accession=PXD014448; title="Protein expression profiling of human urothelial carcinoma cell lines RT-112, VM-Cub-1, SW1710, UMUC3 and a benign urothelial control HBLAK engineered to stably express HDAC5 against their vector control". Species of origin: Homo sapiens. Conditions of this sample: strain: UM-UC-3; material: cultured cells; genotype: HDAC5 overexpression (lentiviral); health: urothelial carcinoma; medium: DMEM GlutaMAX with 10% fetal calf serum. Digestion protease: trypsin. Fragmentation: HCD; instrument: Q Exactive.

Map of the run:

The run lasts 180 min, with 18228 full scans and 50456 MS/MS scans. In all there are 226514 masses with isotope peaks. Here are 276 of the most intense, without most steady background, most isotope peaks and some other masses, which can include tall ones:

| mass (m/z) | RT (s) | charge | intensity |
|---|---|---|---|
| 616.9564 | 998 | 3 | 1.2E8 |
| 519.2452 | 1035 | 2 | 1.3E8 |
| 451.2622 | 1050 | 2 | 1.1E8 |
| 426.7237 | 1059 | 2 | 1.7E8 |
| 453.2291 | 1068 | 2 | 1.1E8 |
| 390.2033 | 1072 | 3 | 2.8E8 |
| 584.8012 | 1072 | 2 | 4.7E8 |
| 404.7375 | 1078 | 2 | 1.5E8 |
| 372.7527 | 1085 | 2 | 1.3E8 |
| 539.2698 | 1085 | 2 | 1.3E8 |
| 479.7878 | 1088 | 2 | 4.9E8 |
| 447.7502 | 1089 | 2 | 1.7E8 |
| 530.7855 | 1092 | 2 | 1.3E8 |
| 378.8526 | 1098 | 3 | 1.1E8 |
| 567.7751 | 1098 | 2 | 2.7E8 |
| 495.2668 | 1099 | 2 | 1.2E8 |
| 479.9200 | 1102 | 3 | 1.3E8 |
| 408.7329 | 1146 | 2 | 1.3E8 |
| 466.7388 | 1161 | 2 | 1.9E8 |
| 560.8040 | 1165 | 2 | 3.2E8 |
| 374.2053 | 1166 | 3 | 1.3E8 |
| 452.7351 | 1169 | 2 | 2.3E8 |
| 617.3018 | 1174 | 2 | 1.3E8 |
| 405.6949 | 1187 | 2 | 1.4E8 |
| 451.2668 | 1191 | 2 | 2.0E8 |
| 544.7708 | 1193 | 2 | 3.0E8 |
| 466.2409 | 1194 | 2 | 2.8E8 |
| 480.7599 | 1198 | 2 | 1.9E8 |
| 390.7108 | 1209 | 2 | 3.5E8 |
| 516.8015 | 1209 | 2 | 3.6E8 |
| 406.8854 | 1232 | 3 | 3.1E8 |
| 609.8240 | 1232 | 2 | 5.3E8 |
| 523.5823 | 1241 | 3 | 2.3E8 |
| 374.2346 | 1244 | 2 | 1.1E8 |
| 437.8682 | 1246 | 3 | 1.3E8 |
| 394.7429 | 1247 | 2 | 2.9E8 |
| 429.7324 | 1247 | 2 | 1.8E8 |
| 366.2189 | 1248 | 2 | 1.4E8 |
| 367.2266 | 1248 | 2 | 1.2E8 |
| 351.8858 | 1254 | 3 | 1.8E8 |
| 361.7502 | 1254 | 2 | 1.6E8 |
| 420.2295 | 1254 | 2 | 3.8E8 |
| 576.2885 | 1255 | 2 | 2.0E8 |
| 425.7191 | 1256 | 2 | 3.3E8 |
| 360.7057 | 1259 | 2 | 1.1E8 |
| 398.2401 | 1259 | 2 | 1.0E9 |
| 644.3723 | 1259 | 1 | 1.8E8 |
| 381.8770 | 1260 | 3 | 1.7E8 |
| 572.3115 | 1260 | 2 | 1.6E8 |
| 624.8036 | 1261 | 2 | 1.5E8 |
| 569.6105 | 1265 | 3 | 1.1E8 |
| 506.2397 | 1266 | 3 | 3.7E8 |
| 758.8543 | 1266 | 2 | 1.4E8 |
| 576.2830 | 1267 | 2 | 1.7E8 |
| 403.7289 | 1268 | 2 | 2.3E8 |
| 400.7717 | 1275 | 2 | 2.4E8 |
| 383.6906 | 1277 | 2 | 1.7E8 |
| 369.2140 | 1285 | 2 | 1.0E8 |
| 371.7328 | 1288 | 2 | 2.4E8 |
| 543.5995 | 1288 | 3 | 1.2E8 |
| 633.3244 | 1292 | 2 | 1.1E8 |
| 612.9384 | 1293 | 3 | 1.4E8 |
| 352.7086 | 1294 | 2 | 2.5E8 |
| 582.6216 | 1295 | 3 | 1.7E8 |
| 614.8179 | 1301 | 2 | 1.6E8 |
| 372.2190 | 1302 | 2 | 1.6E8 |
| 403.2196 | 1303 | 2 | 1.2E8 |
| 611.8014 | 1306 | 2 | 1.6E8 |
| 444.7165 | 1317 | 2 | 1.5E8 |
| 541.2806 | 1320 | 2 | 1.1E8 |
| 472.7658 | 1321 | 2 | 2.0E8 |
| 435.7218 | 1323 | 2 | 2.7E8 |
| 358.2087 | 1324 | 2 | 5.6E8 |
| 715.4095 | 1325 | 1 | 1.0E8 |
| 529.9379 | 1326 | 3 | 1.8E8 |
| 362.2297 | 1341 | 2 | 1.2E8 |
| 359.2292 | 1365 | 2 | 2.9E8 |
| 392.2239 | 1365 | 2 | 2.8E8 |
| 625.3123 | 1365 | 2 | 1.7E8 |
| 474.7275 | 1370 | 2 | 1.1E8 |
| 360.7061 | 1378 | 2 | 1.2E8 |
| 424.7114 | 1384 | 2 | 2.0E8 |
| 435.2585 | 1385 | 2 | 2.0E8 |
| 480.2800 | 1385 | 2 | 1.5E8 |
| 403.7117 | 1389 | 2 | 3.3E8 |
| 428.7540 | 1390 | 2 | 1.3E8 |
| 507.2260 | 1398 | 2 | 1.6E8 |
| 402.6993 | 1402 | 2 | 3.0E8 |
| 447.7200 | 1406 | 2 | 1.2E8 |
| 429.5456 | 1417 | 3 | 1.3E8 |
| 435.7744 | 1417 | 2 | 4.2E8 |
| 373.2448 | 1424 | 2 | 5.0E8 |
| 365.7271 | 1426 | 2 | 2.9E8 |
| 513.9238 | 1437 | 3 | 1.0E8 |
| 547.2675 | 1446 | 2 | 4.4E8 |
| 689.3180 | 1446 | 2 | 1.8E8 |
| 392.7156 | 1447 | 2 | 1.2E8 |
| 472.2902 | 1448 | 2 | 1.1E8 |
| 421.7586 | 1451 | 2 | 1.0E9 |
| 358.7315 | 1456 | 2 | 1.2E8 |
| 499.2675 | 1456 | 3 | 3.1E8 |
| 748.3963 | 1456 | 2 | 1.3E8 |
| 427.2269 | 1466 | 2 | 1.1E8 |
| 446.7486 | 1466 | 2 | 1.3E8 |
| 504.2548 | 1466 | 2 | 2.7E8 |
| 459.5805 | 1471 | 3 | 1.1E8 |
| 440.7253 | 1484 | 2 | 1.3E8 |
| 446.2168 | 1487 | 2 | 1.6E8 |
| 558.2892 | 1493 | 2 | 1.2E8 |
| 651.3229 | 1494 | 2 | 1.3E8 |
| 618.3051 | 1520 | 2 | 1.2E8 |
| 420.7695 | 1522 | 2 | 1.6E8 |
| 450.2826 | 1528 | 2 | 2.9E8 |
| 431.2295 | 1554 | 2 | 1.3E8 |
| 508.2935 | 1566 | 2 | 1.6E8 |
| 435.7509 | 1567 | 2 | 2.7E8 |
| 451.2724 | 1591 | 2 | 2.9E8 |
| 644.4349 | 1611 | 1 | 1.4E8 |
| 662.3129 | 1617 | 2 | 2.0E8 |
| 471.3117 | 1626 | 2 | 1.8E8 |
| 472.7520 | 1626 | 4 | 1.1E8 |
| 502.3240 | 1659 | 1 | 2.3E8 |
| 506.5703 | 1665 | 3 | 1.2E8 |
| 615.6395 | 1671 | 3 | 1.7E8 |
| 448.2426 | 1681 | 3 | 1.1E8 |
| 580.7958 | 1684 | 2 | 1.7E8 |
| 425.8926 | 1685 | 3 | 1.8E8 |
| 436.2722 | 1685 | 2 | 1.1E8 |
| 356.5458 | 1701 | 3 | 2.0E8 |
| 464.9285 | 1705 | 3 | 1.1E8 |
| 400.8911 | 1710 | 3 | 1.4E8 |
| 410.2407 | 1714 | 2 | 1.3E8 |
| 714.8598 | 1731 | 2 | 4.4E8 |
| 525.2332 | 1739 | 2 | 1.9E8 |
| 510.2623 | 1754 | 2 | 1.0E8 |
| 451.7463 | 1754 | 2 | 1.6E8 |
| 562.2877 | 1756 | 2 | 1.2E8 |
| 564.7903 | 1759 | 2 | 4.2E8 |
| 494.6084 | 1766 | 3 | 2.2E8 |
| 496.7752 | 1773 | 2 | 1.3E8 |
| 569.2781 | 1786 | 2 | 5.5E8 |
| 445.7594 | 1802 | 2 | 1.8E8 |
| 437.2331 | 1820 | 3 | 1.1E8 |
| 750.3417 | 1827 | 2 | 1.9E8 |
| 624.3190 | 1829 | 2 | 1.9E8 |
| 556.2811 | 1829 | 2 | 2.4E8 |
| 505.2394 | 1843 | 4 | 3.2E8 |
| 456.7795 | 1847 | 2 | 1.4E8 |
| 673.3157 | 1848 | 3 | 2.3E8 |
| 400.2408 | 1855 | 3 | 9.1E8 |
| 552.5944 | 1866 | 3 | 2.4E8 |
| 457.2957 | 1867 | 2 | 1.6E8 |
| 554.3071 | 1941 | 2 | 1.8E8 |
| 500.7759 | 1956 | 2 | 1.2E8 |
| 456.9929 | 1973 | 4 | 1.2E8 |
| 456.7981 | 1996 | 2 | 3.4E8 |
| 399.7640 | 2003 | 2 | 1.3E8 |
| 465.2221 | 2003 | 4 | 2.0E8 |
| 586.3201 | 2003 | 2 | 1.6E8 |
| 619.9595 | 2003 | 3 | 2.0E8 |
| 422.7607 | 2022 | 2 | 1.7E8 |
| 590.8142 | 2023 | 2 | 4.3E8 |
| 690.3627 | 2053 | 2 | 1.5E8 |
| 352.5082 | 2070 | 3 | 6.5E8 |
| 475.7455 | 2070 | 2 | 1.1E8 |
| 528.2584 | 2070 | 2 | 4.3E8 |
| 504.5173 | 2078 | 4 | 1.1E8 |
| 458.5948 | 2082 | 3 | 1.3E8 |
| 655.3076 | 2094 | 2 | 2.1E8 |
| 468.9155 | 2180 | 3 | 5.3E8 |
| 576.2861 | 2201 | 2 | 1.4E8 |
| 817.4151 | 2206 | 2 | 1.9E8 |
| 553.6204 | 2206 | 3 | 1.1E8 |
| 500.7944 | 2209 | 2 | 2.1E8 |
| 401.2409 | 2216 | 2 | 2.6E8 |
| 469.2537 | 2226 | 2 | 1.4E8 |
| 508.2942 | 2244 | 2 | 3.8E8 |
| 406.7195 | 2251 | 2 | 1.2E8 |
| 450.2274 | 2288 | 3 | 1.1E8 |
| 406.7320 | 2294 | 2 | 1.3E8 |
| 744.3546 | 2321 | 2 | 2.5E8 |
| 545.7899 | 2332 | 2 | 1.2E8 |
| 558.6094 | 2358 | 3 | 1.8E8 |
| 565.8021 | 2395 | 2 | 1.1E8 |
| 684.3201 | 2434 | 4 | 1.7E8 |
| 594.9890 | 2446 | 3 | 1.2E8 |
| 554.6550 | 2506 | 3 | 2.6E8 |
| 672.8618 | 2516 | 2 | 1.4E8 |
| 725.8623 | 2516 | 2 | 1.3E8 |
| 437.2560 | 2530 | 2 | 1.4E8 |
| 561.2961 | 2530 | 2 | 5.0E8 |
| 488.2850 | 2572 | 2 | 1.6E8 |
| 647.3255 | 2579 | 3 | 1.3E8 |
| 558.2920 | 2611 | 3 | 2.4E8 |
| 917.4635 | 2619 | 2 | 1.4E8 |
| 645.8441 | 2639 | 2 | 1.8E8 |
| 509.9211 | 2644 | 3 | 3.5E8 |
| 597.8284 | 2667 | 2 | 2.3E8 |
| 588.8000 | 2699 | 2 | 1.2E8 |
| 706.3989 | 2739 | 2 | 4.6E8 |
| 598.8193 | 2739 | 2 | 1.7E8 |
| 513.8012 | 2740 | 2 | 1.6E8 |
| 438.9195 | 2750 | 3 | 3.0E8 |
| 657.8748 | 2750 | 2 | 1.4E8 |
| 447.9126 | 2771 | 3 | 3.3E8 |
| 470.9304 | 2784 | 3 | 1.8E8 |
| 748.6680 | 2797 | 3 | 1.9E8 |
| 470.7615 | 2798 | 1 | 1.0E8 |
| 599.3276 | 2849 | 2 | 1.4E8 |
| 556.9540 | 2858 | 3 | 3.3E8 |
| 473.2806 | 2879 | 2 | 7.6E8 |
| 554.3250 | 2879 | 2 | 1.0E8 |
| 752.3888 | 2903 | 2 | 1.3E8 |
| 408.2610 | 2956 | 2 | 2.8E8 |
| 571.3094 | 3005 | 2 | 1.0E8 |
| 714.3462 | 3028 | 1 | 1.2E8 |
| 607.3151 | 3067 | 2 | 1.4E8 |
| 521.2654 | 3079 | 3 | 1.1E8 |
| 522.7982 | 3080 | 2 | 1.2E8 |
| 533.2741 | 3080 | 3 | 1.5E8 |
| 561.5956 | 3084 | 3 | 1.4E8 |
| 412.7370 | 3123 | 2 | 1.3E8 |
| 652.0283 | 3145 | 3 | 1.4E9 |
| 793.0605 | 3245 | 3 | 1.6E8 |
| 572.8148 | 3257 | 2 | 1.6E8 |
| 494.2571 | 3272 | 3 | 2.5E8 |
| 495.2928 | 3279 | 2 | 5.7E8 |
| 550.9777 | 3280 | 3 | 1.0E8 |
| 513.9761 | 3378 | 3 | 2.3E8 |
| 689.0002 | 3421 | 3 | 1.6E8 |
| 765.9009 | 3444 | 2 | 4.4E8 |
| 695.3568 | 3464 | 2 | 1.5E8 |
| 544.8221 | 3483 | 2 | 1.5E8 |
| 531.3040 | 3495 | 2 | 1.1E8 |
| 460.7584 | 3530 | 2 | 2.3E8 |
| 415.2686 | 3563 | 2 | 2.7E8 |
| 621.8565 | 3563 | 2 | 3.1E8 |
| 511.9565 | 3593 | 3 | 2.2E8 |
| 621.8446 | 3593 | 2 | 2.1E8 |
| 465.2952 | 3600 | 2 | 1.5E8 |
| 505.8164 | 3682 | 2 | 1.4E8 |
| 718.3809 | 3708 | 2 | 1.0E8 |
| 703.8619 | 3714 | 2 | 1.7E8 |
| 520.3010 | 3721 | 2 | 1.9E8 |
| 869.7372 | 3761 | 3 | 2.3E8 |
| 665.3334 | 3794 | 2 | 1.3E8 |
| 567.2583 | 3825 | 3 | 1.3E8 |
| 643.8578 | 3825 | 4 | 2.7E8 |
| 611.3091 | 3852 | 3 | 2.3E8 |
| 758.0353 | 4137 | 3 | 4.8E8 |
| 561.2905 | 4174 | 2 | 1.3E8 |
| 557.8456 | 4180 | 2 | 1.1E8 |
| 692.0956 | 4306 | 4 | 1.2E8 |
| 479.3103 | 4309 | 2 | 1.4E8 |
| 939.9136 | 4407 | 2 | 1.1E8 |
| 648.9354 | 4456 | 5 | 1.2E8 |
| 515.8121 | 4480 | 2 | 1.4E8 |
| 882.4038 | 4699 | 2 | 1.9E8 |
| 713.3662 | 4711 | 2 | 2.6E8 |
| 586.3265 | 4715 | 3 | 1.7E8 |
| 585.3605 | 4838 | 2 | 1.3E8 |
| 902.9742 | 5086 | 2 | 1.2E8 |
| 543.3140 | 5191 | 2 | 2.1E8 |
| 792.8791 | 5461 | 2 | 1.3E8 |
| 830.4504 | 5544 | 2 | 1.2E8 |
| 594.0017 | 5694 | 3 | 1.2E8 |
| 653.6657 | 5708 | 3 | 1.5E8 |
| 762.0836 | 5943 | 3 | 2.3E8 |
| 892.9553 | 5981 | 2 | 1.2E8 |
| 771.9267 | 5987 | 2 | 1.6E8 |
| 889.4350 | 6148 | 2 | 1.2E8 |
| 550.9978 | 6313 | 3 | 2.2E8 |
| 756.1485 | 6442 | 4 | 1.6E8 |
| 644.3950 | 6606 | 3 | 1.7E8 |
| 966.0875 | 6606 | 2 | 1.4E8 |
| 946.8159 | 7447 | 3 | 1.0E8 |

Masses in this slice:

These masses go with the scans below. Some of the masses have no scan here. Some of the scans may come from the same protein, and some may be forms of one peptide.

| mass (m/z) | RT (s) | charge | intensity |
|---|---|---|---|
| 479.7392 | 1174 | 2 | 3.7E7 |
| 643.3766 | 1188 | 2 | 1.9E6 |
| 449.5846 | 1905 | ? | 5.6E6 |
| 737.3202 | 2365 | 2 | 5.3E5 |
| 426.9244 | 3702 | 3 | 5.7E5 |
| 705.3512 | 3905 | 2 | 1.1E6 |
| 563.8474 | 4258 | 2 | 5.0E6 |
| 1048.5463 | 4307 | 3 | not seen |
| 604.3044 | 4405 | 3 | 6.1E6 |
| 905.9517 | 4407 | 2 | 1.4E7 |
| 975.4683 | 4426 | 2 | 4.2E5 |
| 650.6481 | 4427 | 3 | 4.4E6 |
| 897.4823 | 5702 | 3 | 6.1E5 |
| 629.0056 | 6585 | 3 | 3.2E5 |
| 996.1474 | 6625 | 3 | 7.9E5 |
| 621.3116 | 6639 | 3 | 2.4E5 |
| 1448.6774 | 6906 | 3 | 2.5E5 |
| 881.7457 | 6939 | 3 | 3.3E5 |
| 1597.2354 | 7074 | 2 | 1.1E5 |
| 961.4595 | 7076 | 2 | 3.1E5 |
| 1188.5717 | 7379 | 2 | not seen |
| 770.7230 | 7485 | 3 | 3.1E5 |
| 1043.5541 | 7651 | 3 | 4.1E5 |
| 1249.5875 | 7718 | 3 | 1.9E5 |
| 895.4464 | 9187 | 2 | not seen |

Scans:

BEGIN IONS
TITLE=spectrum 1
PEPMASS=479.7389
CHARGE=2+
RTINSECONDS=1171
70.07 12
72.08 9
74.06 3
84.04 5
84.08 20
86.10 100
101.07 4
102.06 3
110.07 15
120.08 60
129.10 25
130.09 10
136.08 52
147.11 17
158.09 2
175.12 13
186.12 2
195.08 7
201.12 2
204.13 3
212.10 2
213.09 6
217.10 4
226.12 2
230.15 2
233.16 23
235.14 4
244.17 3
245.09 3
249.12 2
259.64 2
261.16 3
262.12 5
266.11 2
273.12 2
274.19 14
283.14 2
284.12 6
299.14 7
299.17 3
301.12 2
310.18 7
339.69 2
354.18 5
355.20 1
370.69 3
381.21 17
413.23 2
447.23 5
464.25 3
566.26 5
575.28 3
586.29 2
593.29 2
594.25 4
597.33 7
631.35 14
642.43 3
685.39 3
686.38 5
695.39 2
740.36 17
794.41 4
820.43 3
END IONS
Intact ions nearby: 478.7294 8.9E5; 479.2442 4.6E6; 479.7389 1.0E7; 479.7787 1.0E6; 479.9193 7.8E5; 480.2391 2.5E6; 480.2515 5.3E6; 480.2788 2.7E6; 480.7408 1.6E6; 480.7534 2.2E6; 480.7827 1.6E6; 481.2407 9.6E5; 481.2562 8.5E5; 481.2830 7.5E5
Peaks accounted for: none made
Best hit: unassigned

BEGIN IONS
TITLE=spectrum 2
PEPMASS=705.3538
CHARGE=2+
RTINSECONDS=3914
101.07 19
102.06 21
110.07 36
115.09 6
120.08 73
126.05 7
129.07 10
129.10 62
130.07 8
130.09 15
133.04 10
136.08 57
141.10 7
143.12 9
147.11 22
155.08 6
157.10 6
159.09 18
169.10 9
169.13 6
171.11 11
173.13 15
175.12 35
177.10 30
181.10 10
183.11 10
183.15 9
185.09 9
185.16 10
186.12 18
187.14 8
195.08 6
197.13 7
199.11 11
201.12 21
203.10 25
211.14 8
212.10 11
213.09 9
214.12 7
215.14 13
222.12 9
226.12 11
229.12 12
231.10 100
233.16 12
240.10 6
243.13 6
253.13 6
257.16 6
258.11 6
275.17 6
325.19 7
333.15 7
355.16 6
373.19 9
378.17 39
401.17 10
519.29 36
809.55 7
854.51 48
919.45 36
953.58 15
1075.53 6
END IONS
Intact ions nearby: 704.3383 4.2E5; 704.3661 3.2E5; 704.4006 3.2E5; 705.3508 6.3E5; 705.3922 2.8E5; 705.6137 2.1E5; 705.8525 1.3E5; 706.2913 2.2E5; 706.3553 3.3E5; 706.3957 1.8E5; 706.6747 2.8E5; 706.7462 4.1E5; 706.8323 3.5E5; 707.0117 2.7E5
Peaks accounted for: {"147.11": "y1", "275.17": "y2", "519.29": "y4", "919.45": "y8", "231.10": "b2", "378.17": "b3", "129.10": "y1-H2O", "130.09": "y1-NH3", "257.16": "y2-H2O", "213.09": "b2-H2O", "203.10": "a2", "373.19": "internal-PFQ", "401.17": "internal-PSTD", "101.07": "Q immonium", "102.06": "E immonium", "120.08": "F immonium"}
Best hit: TEFIPSTDPFQK, almost certain, 99%
Source protein: Coiled-coil domain-containing protein 134 (CCDC134, Q9H6E4)

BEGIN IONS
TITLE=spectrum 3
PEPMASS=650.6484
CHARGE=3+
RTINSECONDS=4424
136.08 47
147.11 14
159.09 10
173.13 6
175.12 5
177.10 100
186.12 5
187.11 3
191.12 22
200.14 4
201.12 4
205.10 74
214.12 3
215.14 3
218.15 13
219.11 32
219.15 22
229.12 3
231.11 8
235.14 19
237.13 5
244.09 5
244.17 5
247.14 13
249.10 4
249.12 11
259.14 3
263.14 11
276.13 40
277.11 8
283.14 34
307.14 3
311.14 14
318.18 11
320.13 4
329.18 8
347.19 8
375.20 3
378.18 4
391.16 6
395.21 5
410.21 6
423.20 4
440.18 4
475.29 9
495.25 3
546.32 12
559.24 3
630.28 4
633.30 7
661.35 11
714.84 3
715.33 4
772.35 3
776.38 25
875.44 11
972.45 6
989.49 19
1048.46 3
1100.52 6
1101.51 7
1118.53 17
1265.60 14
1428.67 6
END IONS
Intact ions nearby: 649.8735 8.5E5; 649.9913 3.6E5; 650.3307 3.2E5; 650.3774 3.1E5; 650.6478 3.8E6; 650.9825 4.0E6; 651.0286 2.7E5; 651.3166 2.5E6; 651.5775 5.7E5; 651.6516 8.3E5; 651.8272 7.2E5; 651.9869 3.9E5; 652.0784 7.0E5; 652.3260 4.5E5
Peaks accounted for: {"147.11": "y1", "218.15": "y2", "347.19": "y3", "475.29": "y4", "546.32": "y5", "661.35": "y6", "776.38": "y7", "875.44": "y8", "989.49": "y9", "495.25": "y9^2+", "1118.53": "y10", "1265.60": "y11", "633.30": "y11^2+", "1428.67": "y12", "714.84": "y12^2+", "205.10": "b2", "276.13": "b3", "423.20": "b4", "200.14": "y2-H2O", "201.12": "y2-NH3", "329.18": "y3-H2O", "1100.52": "y10-H2O", "1101.51": "y10-NH3", "177.10": "a2", "395.21": "a4", "186.12": "internal-NV-CO", "191.12": "internal-FA-CO", "214.12": "internal-NV", "219.11": "internal-FA", "219.15": "internal-FV-CO", "235.14": "internal-VY-CO", "244.09": "internal-EN", "247.14": "internal-FV", "263.14": "internal-VY", "283.14": "internal-YF-CO", "311.14": "internal-YF", "318.18": "internal-AFV", "391.16": "internal-FEN", "410.21": "internal-FVY", "440.18": "internal-YFE", "136.08": "Y immonium"}
Best hit: GFAFVYFENVDDAKEAK, almost certain, 99%
Source protein: Transformer-2 protein homolog beta (TRA2B, P62995)

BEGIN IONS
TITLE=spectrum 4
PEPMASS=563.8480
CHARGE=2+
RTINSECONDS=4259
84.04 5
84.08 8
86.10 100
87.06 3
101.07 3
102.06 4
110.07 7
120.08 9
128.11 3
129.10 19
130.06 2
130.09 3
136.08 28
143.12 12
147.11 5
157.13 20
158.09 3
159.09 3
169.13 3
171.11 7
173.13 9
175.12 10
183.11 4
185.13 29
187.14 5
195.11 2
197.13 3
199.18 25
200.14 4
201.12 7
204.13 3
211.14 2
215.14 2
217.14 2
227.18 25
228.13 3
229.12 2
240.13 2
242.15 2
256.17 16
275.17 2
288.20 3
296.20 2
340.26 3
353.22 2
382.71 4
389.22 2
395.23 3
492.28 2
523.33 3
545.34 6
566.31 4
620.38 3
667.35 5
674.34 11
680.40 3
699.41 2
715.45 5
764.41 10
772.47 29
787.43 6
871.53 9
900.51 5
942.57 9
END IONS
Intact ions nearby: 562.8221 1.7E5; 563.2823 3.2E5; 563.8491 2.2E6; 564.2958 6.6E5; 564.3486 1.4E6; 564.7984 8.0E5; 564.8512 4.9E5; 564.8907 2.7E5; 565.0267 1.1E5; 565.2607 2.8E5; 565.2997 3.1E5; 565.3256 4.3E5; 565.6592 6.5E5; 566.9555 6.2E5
Peaks accounted for: {"147.11": "y1", "204.13": "y2", "275.17": "y3", "389.22": "y4", "674.34": "y7", "787.43": "y8", "900.51": "y9", "227.18": "b2", "340.26": "b3", "129.10": "y1-H2O", "130.09": "y1-NH3", "199.18": "a2", "84.08": "K-NH3 immonium", "86.10": "L/I immonium", "87.06": "N immonium"}
Best hit: ILLLGLDNAGK, highly likely, 90%

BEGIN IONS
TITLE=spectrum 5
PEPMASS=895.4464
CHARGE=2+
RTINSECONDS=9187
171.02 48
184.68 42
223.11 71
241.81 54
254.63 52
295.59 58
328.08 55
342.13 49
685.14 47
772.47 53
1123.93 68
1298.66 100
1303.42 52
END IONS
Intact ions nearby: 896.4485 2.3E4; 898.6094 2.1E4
Peaks accounted for: none made
Best hit: none found

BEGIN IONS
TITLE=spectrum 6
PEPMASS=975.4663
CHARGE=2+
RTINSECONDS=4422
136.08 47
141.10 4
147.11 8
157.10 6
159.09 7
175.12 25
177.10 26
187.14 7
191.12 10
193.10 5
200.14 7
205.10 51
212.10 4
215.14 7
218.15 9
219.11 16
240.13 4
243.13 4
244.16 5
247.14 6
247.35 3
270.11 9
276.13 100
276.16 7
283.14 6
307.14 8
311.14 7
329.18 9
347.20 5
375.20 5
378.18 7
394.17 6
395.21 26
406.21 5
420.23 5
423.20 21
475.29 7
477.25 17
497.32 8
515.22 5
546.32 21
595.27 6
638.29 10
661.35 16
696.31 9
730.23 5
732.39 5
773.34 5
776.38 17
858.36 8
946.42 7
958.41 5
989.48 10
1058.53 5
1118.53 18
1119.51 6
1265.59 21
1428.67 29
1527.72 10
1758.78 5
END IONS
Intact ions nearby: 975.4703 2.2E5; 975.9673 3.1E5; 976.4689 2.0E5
Same neutral mass as scan 3, in a different charge state and at about the same time. The peaks in common include that scan's y4, y5, y6, y7, y9, y10, y11 and y12.
Peaks accounted for: {"147.11": "y1", "218.15": "y2", "347.20": "y3", "475.29": "y4", "546.32": "y5", "661.35": "y6", "776.38": "y7", "989.48": "y9", "1118.53": "y10", "1265.59": "y11", "1428.67": "y12", "1527.72": "y13", "205.10": "b2", "276.13": "b3", "423.20": "b4", "200.14": "y2-H2O", "329.18": "y3-H2O", "177.10": "a2", "395.21": "a4", "191.12": "internal-FA-CO", "219.11": "internal-FA", "247.14": "internal-FV", "283.14": "internal-YF-CO", "311.14": "internal-YF", "136.08": "Y immonium"}
Best hit: GFAFVYFENVDDAKEAK, almost certain, 99%
Source protein: Transformer-2 protein homolog beta (TRA2B, P62995)

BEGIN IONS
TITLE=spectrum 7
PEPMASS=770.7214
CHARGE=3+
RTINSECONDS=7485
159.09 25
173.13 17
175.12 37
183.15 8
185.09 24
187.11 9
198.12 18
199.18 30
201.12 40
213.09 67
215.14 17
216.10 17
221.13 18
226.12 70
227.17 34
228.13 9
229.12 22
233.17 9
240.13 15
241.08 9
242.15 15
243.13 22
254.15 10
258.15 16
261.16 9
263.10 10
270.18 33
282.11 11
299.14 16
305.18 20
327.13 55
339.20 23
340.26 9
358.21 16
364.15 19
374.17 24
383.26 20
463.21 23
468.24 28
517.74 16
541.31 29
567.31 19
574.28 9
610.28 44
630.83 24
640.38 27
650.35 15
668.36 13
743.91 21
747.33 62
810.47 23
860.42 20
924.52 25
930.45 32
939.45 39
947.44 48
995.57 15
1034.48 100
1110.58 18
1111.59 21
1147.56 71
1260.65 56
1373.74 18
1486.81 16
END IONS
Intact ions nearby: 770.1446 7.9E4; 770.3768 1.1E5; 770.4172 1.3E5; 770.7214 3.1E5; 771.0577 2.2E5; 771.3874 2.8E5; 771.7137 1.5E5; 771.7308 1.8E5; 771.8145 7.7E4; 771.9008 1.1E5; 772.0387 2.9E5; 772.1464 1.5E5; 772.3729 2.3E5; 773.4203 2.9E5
Peaks accounted for: {"175.12": "y1", "463.21": "y3", "610.28": "y4", "747.33": "y5", "374.17": "y5^2+", "860.42": "y6", "947.44": "y7", "1034.48": "y8", "517.74": "y8^2+", "1147.56": "y9", "574.28": "y9^2+", "1260.65": "y10", "630.83": "y10^2+", "1373.74": "y11", "1486.81": "y12", "743.91": "y12^2+", "241.08": "b2", "213.09": "a2", "173.13": "internal-LS-CO", "199.18": "internal-LL-CO", "201.12": "internal-LS", "216.10": "internal-NT", "227.17": "internal-LL", "240.13": "internal-TGV-H2O", "258.15": "internal-TGV", "270.18": "internal-GVL", "327.13": "internal-PDN", "340.26": "internal-LLL", "383.26": "internal-GVLL"}
Best hit: (-17.03)-QEPDNTGVLLLLSSIHFQC(+57.02)R, almost certain, 99%
Source protein: UDP-N-acetylglucosamine--peptide N-acetylglucosaminyltransferase 110 kDa subunit (OGT, O15294)

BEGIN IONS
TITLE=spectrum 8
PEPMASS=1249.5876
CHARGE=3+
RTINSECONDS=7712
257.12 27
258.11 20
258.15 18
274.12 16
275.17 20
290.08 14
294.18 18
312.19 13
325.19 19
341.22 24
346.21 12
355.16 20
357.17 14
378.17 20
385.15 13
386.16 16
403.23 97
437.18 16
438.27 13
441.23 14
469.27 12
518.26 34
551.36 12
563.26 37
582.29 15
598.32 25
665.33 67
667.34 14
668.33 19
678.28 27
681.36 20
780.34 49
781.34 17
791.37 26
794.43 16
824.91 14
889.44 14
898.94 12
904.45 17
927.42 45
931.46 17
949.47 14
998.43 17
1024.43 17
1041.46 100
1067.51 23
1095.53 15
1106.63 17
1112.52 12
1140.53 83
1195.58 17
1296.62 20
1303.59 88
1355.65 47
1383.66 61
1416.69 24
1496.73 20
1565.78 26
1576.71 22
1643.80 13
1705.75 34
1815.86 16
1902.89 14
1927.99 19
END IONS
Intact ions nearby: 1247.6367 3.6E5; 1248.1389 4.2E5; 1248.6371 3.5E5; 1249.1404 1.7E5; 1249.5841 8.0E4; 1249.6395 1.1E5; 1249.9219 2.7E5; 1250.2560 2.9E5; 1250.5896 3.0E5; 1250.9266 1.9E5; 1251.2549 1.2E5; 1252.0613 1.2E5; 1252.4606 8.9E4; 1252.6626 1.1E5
Peaks accounted for: {"275.17": "y2", "346.21": "y3", "403.23": "y4", "518.26": "y5", "665.33": "y6", "780.34": "y7", "927.42": "y8", "1041.46": "y9", "1140.53": "y10", "1303.59": "y11", "1416.69": "y12", "1576.71": "y13", "1705.75": "y14", "341.22": "b3", "469.27": "b4", "598.32": "b5", "949.47": "b8", "1112.52": "b9", "1355.65": "b11", "1565.78": "b13", "258.15": "y2-NH3", "1024.43": "y9-NH3", "667.34": "b6-H2O", "668.33": "b6-NH3", "824.91": "b14-H2O^2+", "889.44": "b15-H2O^2+", "257.12": "internal-QQ", "258.11": "internal-QE", "274.12": "internal-C(+57.02)L", "290.08": "internal-EC(+57.02)", "294.18": "internal-PIT-H2O", "312.19": "internal-PIT", "378.17": "internal-TEF", "386.16": "internal-QQE", "437.18": "internal-C(+57.02)LY", "441.23": "internal-PITE"}
Best hit: VIQQESYTYKDPITEFVEC(+57.02)LYVNFDFDGAQK, almost certain, 99%
Source protein: Eukaryotic translation initiation factor 3 subunit E (EIF3E, P60228)

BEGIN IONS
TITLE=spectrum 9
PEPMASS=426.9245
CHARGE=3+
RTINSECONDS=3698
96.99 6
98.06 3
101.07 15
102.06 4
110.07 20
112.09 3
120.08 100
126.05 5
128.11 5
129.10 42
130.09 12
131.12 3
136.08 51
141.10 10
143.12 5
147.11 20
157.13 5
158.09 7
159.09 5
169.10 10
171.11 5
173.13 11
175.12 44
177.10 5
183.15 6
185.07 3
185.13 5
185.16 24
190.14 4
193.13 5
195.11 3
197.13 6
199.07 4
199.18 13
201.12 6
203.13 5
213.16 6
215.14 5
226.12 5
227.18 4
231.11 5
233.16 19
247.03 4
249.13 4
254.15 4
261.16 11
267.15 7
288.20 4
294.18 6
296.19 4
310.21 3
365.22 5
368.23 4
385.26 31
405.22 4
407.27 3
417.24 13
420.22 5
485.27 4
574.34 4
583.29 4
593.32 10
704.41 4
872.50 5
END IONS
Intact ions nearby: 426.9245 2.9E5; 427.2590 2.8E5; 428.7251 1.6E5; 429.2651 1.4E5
Peaks accounted for: {"175.12": "y1", "288.20": "y2", "385.26": "y3", "193.13": "y3^2+", "704.41": "y6", "872.50": "y8", "485.27": "y9^2+", "213.16": "b2", "310.21": "b3", "407.27": "b4", "158.09": "y1-NH3", "368.23": "y3-NH3", "185.16": "a2", "226.12": "internal-PAG", "420.22": "internal-PPPAG", "583.29": "internal-PPPAGY", "112.09": "R-NH3 immonium", "136.08": "Y immonium"}
Best hit: VLPPPAGYVPIR, almost certain, 99%
Source protein: Splicing factor 3B subunit 1 (SF3B1, O75533)

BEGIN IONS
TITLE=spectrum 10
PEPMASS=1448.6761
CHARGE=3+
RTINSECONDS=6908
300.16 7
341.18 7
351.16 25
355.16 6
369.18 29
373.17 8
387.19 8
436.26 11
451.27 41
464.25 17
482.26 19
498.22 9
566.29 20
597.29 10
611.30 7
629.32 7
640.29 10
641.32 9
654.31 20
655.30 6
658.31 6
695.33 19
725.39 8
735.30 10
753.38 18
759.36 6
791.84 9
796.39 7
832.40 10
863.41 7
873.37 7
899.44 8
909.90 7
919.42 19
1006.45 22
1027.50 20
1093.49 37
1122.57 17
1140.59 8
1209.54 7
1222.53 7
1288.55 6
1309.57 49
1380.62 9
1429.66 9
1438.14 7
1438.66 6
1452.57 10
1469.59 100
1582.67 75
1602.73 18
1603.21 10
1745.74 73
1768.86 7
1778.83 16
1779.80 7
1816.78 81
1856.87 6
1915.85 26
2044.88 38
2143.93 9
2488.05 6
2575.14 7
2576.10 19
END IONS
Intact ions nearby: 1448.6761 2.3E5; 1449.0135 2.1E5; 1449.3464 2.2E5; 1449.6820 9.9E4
Peaks accounted for: {"451.27": "y3", "566.29": "y4", "695.33": "y5", "832.40": "y6", "919.42": "y7", "1006.45": "y8", "1093.49": "y9", "1222.53": "y10", "1309.57": "y11", "655.30": "y11^2+", "1469.59": "y12", "735.30": "y12^2+", "1582.67": "y13", "791.84": "y13^2+", "1745.74": "y14", "873.37": "y14^2+", "1816.78": "y15", "1915.85": "y16", "2044.88": "y17", "2143.93": "y18", "2576.10": "y22", "1288.55": "y22^2+", "1380.62": "y24^2+", "1438.14": "y25^2+", "1602.73": "y28^2+", "300.16": "b3", "387.19": "b4", "899.44": "b9", "1027.50": "b10", "1140.59": "b11", "1452.57": "y12-NH3", "1856.87": "y33-NH3^2+", "369.18": "b4-H2O", "482.26": "b5-H2O", "597.29": "b6-H2O", "654.31": "b7-H2O", "753.38": "b8-H2O", "1122.57": "b11-H2O", "373.17": "internal-GSID"}
Best hit: ELGSIDGVQQISLEDALSSQ(+0.98)EVEVAYIC(+57.02)SESSSHEDYIR, highly likely, 90%
Source protein: Biliverdin reductase A (BLVRA, P53004)

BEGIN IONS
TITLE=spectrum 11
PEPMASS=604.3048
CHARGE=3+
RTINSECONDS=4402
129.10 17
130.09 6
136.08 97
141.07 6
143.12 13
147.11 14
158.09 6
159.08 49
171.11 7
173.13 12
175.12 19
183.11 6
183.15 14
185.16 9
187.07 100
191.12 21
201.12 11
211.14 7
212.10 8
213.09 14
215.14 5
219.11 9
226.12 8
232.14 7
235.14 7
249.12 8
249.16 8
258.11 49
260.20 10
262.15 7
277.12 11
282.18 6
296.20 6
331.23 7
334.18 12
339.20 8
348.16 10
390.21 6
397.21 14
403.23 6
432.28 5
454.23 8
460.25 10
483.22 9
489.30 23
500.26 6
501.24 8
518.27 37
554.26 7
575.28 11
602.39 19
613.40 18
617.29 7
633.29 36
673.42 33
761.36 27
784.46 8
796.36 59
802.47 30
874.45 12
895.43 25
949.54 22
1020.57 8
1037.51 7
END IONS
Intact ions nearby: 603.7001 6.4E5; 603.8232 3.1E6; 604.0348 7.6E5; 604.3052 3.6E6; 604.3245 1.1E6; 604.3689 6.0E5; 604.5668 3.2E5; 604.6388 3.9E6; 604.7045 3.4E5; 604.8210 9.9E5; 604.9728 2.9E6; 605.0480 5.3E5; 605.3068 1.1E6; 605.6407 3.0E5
Peaks accounted for: {"175.12": "y1", "262.15": "y2", "390.21": "y3", "518.27": "y4", "633.29": "y5", "796.36": "y6", "895.43": "y7", "617.29": "b6", "158.09": "y1-NH3", "500.26": "y4-H2O", "501.24": "y4-NH3", "282.18": "internal-PIA", "339.20": "internal-GPIA", "397.21": "internal-PIAD", "136.08": "Y immonium"}
Best hit: YGPIADVSIVYDQQSR, almost certain, 99%
Source protein: Transformer-2 protein homolog beta (TRA2B, P62995)

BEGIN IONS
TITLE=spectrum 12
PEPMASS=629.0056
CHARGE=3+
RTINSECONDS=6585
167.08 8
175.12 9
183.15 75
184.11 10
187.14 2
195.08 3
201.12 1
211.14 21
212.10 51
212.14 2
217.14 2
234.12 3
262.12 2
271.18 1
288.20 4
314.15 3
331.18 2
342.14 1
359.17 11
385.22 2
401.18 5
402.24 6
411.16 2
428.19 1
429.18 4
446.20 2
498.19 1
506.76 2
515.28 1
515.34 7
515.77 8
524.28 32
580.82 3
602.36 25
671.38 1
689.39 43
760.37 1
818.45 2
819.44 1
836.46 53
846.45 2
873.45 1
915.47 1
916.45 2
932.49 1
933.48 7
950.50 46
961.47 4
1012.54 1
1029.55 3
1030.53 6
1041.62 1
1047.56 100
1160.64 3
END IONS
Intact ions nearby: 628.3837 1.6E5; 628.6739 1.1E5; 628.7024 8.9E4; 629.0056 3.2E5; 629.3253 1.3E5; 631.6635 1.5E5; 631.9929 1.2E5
Peaks accounted for: none made
Best hit: none found

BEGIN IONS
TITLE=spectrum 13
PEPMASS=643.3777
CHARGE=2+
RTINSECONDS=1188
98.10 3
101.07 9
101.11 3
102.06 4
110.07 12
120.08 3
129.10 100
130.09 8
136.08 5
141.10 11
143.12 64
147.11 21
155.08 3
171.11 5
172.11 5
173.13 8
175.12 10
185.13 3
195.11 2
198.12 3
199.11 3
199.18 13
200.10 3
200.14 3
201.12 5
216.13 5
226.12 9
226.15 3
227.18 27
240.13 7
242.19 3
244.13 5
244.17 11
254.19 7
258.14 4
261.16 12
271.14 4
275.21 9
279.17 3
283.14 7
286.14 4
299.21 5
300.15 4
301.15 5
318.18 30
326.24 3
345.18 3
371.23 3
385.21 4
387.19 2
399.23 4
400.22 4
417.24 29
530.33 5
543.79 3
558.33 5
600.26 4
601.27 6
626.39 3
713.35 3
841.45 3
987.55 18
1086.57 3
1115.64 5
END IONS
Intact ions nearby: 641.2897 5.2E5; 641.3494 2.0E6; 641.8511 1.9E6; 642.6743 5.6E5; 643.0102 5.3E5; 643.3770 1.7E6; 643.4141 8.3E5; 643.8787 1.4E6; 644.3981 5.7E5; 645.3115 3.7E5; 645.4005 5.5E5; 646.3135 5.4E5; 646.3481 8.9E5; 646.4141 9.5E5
Peaks accounted for: {"147.11": "y1", "275.21": "y2", "987.55": "y9", "1115.64": "y10", "558.33": "y10^2+", "171.11": "b1", "299.21": "b2", "129.10": "y1-H2O", "130.09": "y1-NH3", "143.12": "a1", "301.15": "internal-KGD", "101.07": "Q immonium", "101.11": "K immonium"}
Best hit: (+57.02)-LKGDDLQAIKK, less likely, 35%; or anything else, more likely than not, 65%
Source protein: Heterogeneous nuclear ribonucleoproteins C1/C2 (HNRNPC, P07910), if the peptide is right

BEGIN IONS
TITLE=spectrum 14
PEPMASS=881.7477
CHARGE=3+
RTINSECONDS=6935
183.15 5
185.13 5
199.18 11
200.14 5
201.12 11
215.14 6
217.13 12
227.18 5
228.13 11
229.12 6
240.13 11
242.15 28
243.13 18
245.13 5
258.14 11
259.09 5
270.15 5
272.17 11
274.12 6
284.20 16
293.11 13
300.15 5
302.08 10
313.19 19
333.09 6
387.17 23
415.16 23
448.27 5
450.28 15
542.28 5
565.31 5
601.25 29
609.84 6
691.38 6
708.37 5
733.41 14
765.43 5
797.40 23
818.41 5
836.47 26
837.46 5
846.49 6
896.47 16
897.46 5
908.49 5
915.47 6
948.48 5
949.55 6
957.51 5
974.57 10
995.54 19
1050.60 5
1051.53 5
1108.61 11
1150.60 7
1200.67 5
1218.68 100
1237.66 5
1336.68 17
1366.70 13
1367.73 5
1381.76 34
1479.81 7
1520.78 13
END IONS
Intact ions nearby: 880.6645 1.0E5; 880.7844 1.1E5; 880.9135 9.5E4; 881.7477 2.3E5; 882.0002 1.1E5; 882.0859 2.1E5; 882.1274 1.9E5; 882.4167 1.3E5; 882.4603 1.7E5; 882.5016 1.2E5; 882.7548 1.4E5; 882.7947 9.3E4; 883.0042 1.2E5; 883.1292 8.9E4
Peaks accounted for: {"450.28": "y3", "565.31": "y4", "765.43": "y6", "836.47": "y7", "949.55": "y8", "1050.60": "y9", "1218.68": "y11", "609.84": "y11^2+", "1381.76": "y12", "691.38": "y12^2+", "302.08": "b3", "415.16": "b4", "601.25": "b5", "217.13": "y3-NH3^2+", "1200.67": "y11-H2O", "270.15": "internal-PAT", "333.09": "internal-DGC(+57.02)"}
Best hit: C(+39.99)SAIWSEDGC(+57.02)IYPATIASIDFKR, more likely than not, 70%; or anything else, less likely, 30%
Source protein: Survival motor neuron protein (SMN1, Q16637), if the peptide is right

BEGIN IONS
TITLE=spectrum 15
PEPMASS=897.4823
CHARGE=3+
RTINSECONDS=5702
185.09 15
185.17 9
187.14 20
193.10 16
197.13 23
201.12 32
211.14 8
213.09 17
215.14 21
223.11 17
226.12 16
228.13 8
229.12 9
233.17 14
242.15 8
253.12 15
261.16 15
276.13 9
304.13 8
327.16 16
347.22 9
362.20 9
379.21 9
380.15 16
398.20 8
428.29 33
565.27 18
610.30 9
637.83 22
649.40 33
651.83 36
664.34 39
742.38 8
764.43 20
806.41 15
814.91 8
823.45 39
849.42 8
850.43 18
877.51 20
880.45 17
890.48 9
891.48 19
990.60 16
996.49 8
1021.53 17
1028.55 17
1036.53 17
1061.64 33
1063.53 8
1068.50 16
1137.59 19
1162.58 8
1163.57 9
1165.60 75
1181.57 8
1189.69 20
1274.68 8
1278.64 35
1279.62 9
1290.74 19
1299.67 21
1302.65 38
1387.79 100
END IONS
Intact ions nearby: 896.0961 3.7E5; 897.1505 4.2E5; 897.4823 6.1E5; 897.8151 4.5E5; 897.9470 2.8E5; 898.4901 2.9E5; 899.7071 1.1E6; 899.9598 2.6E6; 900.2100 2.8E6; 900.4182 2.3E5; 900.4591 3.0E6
Peaks accounted for: {"649.40": "y5", "764.43": "y6", "877.51": "y7", "990.60": "y8", "1061.64": "y9", "1189.69": "y10", "1290.74": "y11", "1387.79": "y12", "823.45": "b8", "880.45": "b9", "1165.60": "b12", "1302.65": "b13", "651.83": "b13^2+", "814.91": "b16^2+", "850.43": "b17^2+", "806.41": "b8-NH3", "1137.59": "a12", "891.48": "precursor-NH3^3+", "187.14": "internal-TI-CO", "197.13": "internal-PV", "201.12": "internal-LD-CO", "215.14": "internal-TI", "228.13": "internal-IN", "229.12": "internal-LD", "233.17": "internal-IF-CO", "261.16": "internal-IF", "327.16": "internal-PTQ", "398.20": "internal-PTQA"}
Best hit: RPVINAGDGVGEHPTQALLDIFTIR at M+1, highly likely, 90%
Source protein: Multifunctional protein CAD (CAD, P27708)

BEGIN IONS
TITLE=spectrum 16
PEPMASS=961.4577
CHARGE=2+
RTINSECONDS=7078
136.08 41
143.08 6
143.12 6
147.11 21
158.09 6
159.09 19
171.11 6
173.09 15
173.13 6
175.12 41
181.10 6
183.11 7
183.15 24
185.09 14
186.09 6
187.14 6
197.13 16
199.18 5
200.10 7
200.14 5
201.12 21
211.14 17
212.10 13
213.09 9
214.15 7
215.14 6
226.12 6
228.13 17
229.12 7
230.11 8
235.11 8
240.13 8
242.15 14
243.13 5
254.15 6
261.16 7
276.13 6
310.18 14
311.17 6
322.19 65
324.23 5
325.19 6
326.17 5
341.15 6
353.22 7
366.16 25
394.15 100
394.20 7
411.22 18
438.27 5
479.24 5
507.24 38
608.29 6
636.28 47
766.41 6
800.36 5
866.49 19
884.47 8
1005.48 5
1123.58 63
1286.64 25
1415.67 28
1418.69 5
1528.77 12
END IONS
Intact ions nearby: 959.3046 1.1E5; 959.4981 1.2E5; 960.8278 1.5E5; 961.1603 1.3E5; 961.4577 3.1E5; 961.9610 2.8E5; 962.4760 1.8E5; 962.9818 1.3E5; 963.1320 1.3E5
Peaks accounted for: {"175.12": "y1", "322.19": "y2", "800.36": "y6", "1123.58": "y9", "1286.64": "y10", "1415.67": "y11", "1528.77": "y12", "394.15": "b3", "507.24": "b4", "636.28": "b5", "158.09": "y1-NH3", "366.16": "a3", "479.24": "a4", "608.29": "a5", "183.15": "internal-PL-CO", "211.14": "internal-PL", "215.14": "internal-LE-CO", "243.13": "internal-LE", "324.23": "internal-PLL", "136.08": "Y immonium"}
Best hit: C(+39.99)IHLEYPLLAEYDFR, more likely than not, 70%; or anything else, less likely, 30%
Source protein: General transcription and DNA repair factor IIH helicase/translocase subunit XPB (ERCC3, P19447), if the peptide is right

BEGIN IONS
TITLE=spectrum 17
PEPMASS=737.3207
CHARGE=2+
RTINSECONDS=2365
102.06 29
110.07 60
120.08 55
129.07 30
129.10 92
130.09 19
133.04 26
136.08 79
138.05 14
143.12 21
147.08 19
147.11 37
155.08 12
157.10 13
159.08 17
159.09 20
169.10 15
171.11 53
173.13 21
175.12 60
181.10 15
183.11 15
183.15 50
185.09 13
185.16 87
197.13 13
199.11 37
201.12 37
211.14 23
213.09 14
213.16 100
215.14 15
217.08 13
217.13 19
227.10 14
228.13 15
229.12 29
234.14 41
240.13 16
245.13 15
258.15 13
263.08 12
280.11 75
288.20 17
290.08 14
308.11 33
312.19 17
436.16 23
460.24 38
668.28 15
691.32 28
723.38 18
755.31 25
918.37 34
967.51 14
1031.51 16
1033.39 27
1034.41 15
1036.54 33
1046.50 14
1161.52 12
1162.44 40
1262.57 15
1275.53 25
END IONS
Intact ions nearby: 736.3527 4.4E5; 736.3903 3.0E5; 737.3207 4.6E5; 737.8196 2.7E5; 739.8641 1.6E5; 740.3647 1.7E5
Peaks accounted for: {"175.12": "y1", "668.28": "y5", "755.31": "y6", "918.37": "y7", "1162.44": "y9", "1275.53": "y10", "199.11": "b2", "312.19": "b3", "181.10": "b2-H2O", "171.11": "a2", "102.06": "E immonium", "120.08": "F immonium", "133.04": "C(cam) immonium", "136.08": "Y immonium"}
Best hit: TPLEDYSGEC(+57.02)FR, almost certain, 99%
Source protein: Probable ATP-dependent RNA helicase DHX37 (DHX37, Q8IY37)
Another precursor seems to contribute: LVTDQNISENWR/2 at m/z 737.87, with b2 213.16, y5 691.32, y8 1046.50, y9 1161.52, y10 1262.57

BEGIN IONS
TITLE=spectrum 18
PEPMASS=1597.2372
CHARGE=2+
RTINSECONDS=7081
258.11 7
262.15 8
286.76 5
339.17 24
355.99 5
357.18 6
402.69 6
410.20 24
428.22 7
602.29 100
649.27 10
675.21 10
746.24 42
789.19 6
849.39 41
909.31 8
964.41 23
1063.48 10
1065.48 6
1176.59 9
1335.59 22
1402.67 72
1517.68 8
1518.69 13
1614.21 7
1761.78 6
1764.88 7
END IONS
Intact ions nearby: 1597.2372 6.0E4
Peaks accounted for: {"649.27": "y5", "849.39": "y7", "964.41": "y8", "1063.48": "y9", "1176.59": "y10", "1402.67": "y12", "1517.68": "y13", "1761.78": "y15", "258.11": "b2", "357.18": "b3", "428.22": "b4", "339.17": "b3-H2O", "410.20": "b4-H2O", "1518.69": "y13 M+1"}
Best hit: EQVALYVDLDDVAEDDPELVDSIC(+57.02)ENAR at M+1, highly likely, 90%
Source protein: DNA replication licensing factor MCM7 (MCM7, P33993)

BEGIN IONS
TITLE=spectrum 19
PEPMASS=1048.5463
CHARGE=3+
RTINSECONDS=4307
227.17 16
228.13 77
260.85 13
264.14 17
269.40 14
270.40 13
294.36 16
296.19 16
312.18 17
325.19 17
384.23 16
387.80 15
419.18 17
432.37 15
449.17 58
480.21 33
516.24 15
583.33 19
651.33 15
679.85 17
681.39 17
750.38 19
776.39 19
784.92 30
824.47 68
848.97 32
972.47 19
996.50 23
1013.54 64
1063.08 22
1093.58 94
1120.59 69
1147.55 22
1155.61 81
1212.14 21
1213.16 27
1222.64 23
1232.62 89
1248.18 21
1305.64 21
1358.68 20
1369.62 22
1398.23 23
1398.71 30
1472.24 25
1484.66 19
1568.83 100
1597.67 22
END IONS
Peaks accounted for: {"583.33": "y5", "824.47": "y8", "1093.58": "y11", "1358.68": "y13", "679.85": "y13^2+", "1568.83": "y15", "784.92": "y15^2+", "848.97": "y16^2+", "1013.54": "y19^2+", "1063.08": "y20^2+", "1120.59": "y21^2+", "1248.18": "y24^2+", "1398.71": "y27^2+", "1472.24": "y28^2+", "516.24": "b5-H2O", "449.17": "internal-FGED"}
Best hit: SIFGEDALAN(+0.98)VSIEKPIHQGPDAAVTGHIR, about even, 45%; or SIFGEDALANVSIEKPIHQGPDAAVTGHIR at M+1, about even, 40%; or anything else, less likely, 15%
The extra dalton could be deamidation or an isotope peak.
Source protein: Coatomer subunit beta (COPB1, P53618)

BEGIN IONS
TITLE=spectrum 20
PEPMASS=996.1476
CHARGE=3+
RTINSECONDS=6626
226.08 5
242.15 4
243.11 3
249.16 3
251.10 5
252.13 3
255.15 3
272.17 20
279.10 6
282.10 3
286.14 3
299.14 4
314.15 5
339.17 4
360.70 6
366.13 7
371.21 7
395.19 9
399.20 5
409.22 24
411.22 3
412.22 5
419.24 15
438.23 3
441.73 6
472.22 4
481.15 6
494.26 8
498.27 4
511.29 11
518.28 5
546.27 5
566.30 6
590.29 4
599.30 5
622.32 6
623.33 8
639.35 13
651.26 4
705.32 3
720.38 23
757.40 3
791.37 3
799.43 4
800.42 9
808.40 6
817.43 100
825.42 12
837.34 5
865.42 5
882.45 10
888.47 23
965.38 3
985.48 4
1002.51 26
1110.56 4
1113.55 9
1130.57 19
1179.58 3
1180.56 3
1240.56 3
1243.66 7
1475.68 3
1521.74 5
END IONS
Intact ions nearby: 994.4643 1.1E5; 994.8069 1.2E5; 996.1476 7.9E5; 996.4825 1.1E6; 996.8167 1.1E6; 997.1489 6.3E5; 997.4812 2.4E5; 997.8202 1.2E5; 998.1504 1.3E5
Peaks accounted for: {"1110.56": "y9", "599.30": "b5", "985.48": "b9-H2O"}
Best hit: EVLQEYIAGADTIMEDPATRDFVVM(+15.99)R at M+1, less likely, 35%; or EVLQEYIAGADTIM(+15.99)EDPATRDFVVMR at M+1, less likely, 15%; or anything else, about even, 50%
Positional isomers that this scan does not fully resolve.
Source protein: TATA-binding protein-associated factor 172 (BTAF1, O14981), if the peptide is right

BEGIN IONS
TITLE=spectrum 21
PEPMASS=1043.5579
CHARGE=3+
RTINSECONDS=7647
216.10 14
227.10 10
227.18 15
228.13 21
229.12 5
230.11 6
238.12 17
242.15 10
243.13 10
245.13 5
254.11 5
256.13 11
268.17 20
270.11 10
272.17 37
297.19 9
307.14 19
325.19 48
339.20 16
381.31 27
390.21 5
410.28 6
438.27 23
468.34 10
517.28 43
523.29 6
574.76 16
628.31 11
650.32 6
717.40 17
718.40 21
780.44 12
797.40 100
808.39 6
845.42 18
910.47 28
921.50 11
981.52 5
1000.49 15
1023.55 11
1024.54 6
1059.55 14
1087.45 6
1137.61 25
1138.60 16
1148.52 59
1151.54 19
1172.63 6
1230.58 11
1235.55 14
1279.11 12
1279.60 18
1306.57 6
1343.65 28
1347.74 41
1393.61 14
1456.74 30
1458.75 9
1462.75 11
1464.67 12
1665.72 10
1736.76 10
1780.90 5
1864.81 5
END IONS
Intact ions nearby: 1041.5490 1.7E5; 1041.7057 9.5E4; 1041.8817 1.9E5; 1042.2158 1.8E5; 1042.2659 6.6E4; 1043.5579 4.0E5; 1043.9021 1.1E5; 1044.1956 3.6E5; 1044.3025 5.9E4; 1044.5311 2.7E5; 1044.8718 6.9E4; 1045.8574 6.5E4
Peaks accounted for: {"390.21": "y4", "797.40": "y7", "910.47": "y8", "1023.55": "y9", "1137.61": "y10", "1347.74": "y12", "227.18": "b2", "921.50": "b8", "1343.65": "b12", "1456.74": "b13", "1780.90": "b16", "245.13": "y2-NH3", "216.10": "internal-AGS", "325.19": "internal-PLN", "438.27": "internal-IPLN"}
Best hit: LLETIDVHSGYDIPLNPLNLIPFYAGSR at M+1, highly likely, 85%; or anything else, less likely, 15%
Source protein: Methylsterol monooxygenase 1 (MSMO1, Q15800)

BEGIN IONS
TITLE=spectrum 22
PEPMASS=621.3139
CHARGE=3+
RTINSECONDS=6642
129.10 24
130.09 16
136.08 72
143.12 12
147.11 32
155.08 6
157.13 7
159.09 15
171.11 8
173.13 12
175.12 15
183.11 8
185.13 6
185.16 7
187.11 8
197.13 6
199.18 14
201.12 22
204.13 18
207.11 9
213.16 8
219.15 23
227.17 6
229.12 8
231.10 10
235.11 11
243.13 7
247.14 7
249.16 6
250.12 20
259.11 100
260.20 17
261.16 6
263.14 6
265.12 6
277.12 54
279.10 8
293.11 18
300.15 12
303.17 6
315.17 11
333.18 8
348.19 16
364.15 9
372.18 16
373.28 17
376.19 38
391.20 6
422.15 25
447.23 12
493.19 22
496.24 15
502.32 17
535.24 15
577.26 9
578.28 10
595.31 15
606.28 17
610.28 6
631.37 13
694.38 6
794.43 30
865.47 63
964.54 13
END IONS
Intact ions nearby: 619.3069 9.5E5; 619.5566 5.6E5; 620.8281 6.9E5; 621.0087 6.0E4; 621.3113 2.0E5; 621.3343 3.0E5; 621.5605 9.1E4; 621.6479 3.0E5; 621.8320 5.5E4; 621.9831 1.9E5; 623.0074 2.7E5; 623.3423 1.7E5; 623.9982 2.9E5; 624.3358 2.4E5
Peaks accounted for: {"147.11": "y1", "204.13": "y2", "333.18": "y3", "496.24": "y4", "595.31": "y5", "694.38": "y6", "391.20": "b3", "577.26": "b5", "129.10": "y1-H2O", "130.09": "y1-NH3", "187.11": "y2-NH3", "315.17": "y3-H2O", "578.28": "y5-NH3", "250.12": "a2", "300.15": "internal-LDA", "348.19": "internal-AIY", "136.08": "Y immonium"}
Best hit: NYLDAIYDVTVVYEGK, almost certain, 99%
Source protein: 1-acyl-sn-glycerol-3-phosphate acyltransferase epsilon (AGPAT5, Q9NUQ2)

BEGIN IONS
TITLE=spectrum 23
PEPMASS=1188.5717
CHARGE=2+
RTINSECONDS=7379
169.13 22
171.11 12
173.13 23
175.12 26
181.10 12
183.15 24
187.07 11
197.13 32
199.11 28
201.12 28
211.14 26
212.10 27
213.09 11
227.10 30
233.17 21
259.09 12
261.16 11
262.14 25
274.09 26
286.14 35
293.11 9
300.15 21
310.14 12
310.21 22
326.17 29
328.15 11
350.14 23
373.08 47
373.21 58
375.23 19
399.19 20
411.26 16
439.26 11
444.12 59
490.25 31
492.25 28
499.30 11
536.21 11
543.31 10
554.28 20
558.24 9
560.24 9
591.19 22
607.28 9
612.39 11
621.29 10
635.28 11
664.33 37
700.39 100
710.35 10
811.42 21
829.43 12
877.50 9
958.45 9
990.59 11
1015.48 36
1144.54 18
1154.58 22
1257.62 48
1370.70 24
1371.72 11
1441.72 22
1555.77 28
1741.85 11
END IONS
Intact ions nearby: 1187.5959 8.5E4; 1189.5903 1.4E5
Peaks accounted for: {"262.14": "y2", "375.23": "y3", "490.25": "y4", "700.39": "y6", "829.43": "y7", "1015.48": "y9", "1144.54": "y10", "1257.62": "y11", "1370.70": "y12", "1441.72": "y13", "1555.77": "y14", "1741.85": "y15", "286.14": "b3", "635.28": "b5", "811.42": "y7-H2O", "607.28": "a5", "300.15": "internal-LEG", "326.17": "internal-PID", "439.26": "internal-PIDI", "536.21": "internal-GEYW", "554.28": "internal-PIDID", "558.24": "internal-WWNA"}
Best hit: VGEYWWNAILEGEEPIDIDK, almost certain, 99%
Source protein: NudC domain-containing protein 3 (NUDCD3, Q8IVD9)
Another precursor seems to contribute: QLSPTEAFPVLVGDMDNSGSLNAQVIHQLGPGLR/3 at m/z 1187.61, with y1 175.12, y5 499.30, y6 612.39, y8 877.50, y9 990.59

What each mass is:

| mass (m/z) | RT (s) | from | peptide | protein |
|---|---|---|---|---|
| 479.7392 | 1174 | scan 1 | unknown | - |
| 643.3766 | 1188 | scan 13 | (+57.02)-LKGDDLQAIKK (only a guess) | HNRNPC, if the peptide is right |
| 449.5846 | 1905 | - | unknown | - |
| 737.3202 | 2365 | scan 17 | TPLEDYSGEC(+57.02)FR | DHX37 |
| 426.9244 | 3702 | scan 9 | VLPPPAGYVPIR | SF3B1 |
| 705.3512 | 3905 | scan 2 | TEFIPSTDPFQK | CCDC134 |
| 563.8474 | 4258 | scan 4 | ILLLGLDNAGK | - |
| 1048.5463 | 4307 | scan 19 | SIFGEDALAN(+0.98)VSIEKPIHQGPDAAVTGHIR (uncertain) | COPB1 |
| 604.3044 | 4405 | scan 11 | YGPIADVSIVYDQQSR | TRA2B |
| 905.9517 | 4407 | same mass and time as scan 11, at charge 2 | YGPIADVSIVYDQQSR | TRA2B |
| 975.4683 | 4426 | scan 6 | GFAFVYFENVDDAKEAK | TRA2B |
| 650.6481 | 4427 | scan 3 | GFAFVYFENVDDAKEAK | TRA2B |
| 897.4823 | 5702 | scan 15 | RPVINAGDGVGEHPTQALLDIFTIR at M+1 | CAD |
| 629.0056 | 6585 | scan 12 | unknown | - |
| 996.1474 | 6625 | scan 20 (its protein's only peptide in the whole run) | EVLQEYIAGADTIMEDPATRDFVVM(+15.99)R at M+1 (only a guess) | BTAF1, if the peptide is right (rests on one peptide) |
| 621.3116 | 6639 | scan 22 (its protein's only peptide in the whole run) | NYLDAIYDVTVVYEGK | AGPAT5 (rests on one peptide) |
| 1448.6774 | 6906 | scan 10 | ELGSIDGVQQISLEDALSSQ(+0.98)EVEVAYIC(+57.02)SESSSHEDYIR | BLVRA |
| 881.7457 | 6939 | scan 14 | C(+39.99)SAIWSEDGC(+57.02)IYPATIASIDFKR (uncertain) | SMN1, if the peptide is right |
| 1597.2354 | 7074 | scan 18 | EQVALYVDLDDVAEDDPELVDSIC(+57.02)ENAR at M+1 | MCM7 |
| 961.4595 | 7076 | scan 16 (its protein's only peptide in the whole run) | C(+39.99)IHLEYPLLAEYDFR (uncertain) | ERCC3, if the peptide is right (rests on one peptide) |
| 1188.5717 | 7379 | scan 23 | VGEYWWNAILEGEEPIDIDK | NUDCD3 |
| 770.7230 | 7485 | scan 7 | (-17.03)-QEPDNTGVLLLLSSIHFQC(+57.02)R | OGT |
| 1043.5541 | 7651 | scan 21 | LLETIDVHSGYDIPLNPLNLIPFYAGSR at M+1 | MSMO1 |
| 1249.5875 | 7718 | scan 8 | VIQQESYTYKDPITEFVEC(+57.02)LYVNFDFDGAQK | EIF3E |
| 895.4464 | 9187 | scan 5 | unknown | - |

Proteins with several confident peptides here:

- Scans 3, 6 and 11: 2 peptides of Transformer-2 protein homolog beta (TRA2B, P62995). These scans cover residues 141-156 and 160-176 of its 288 residues.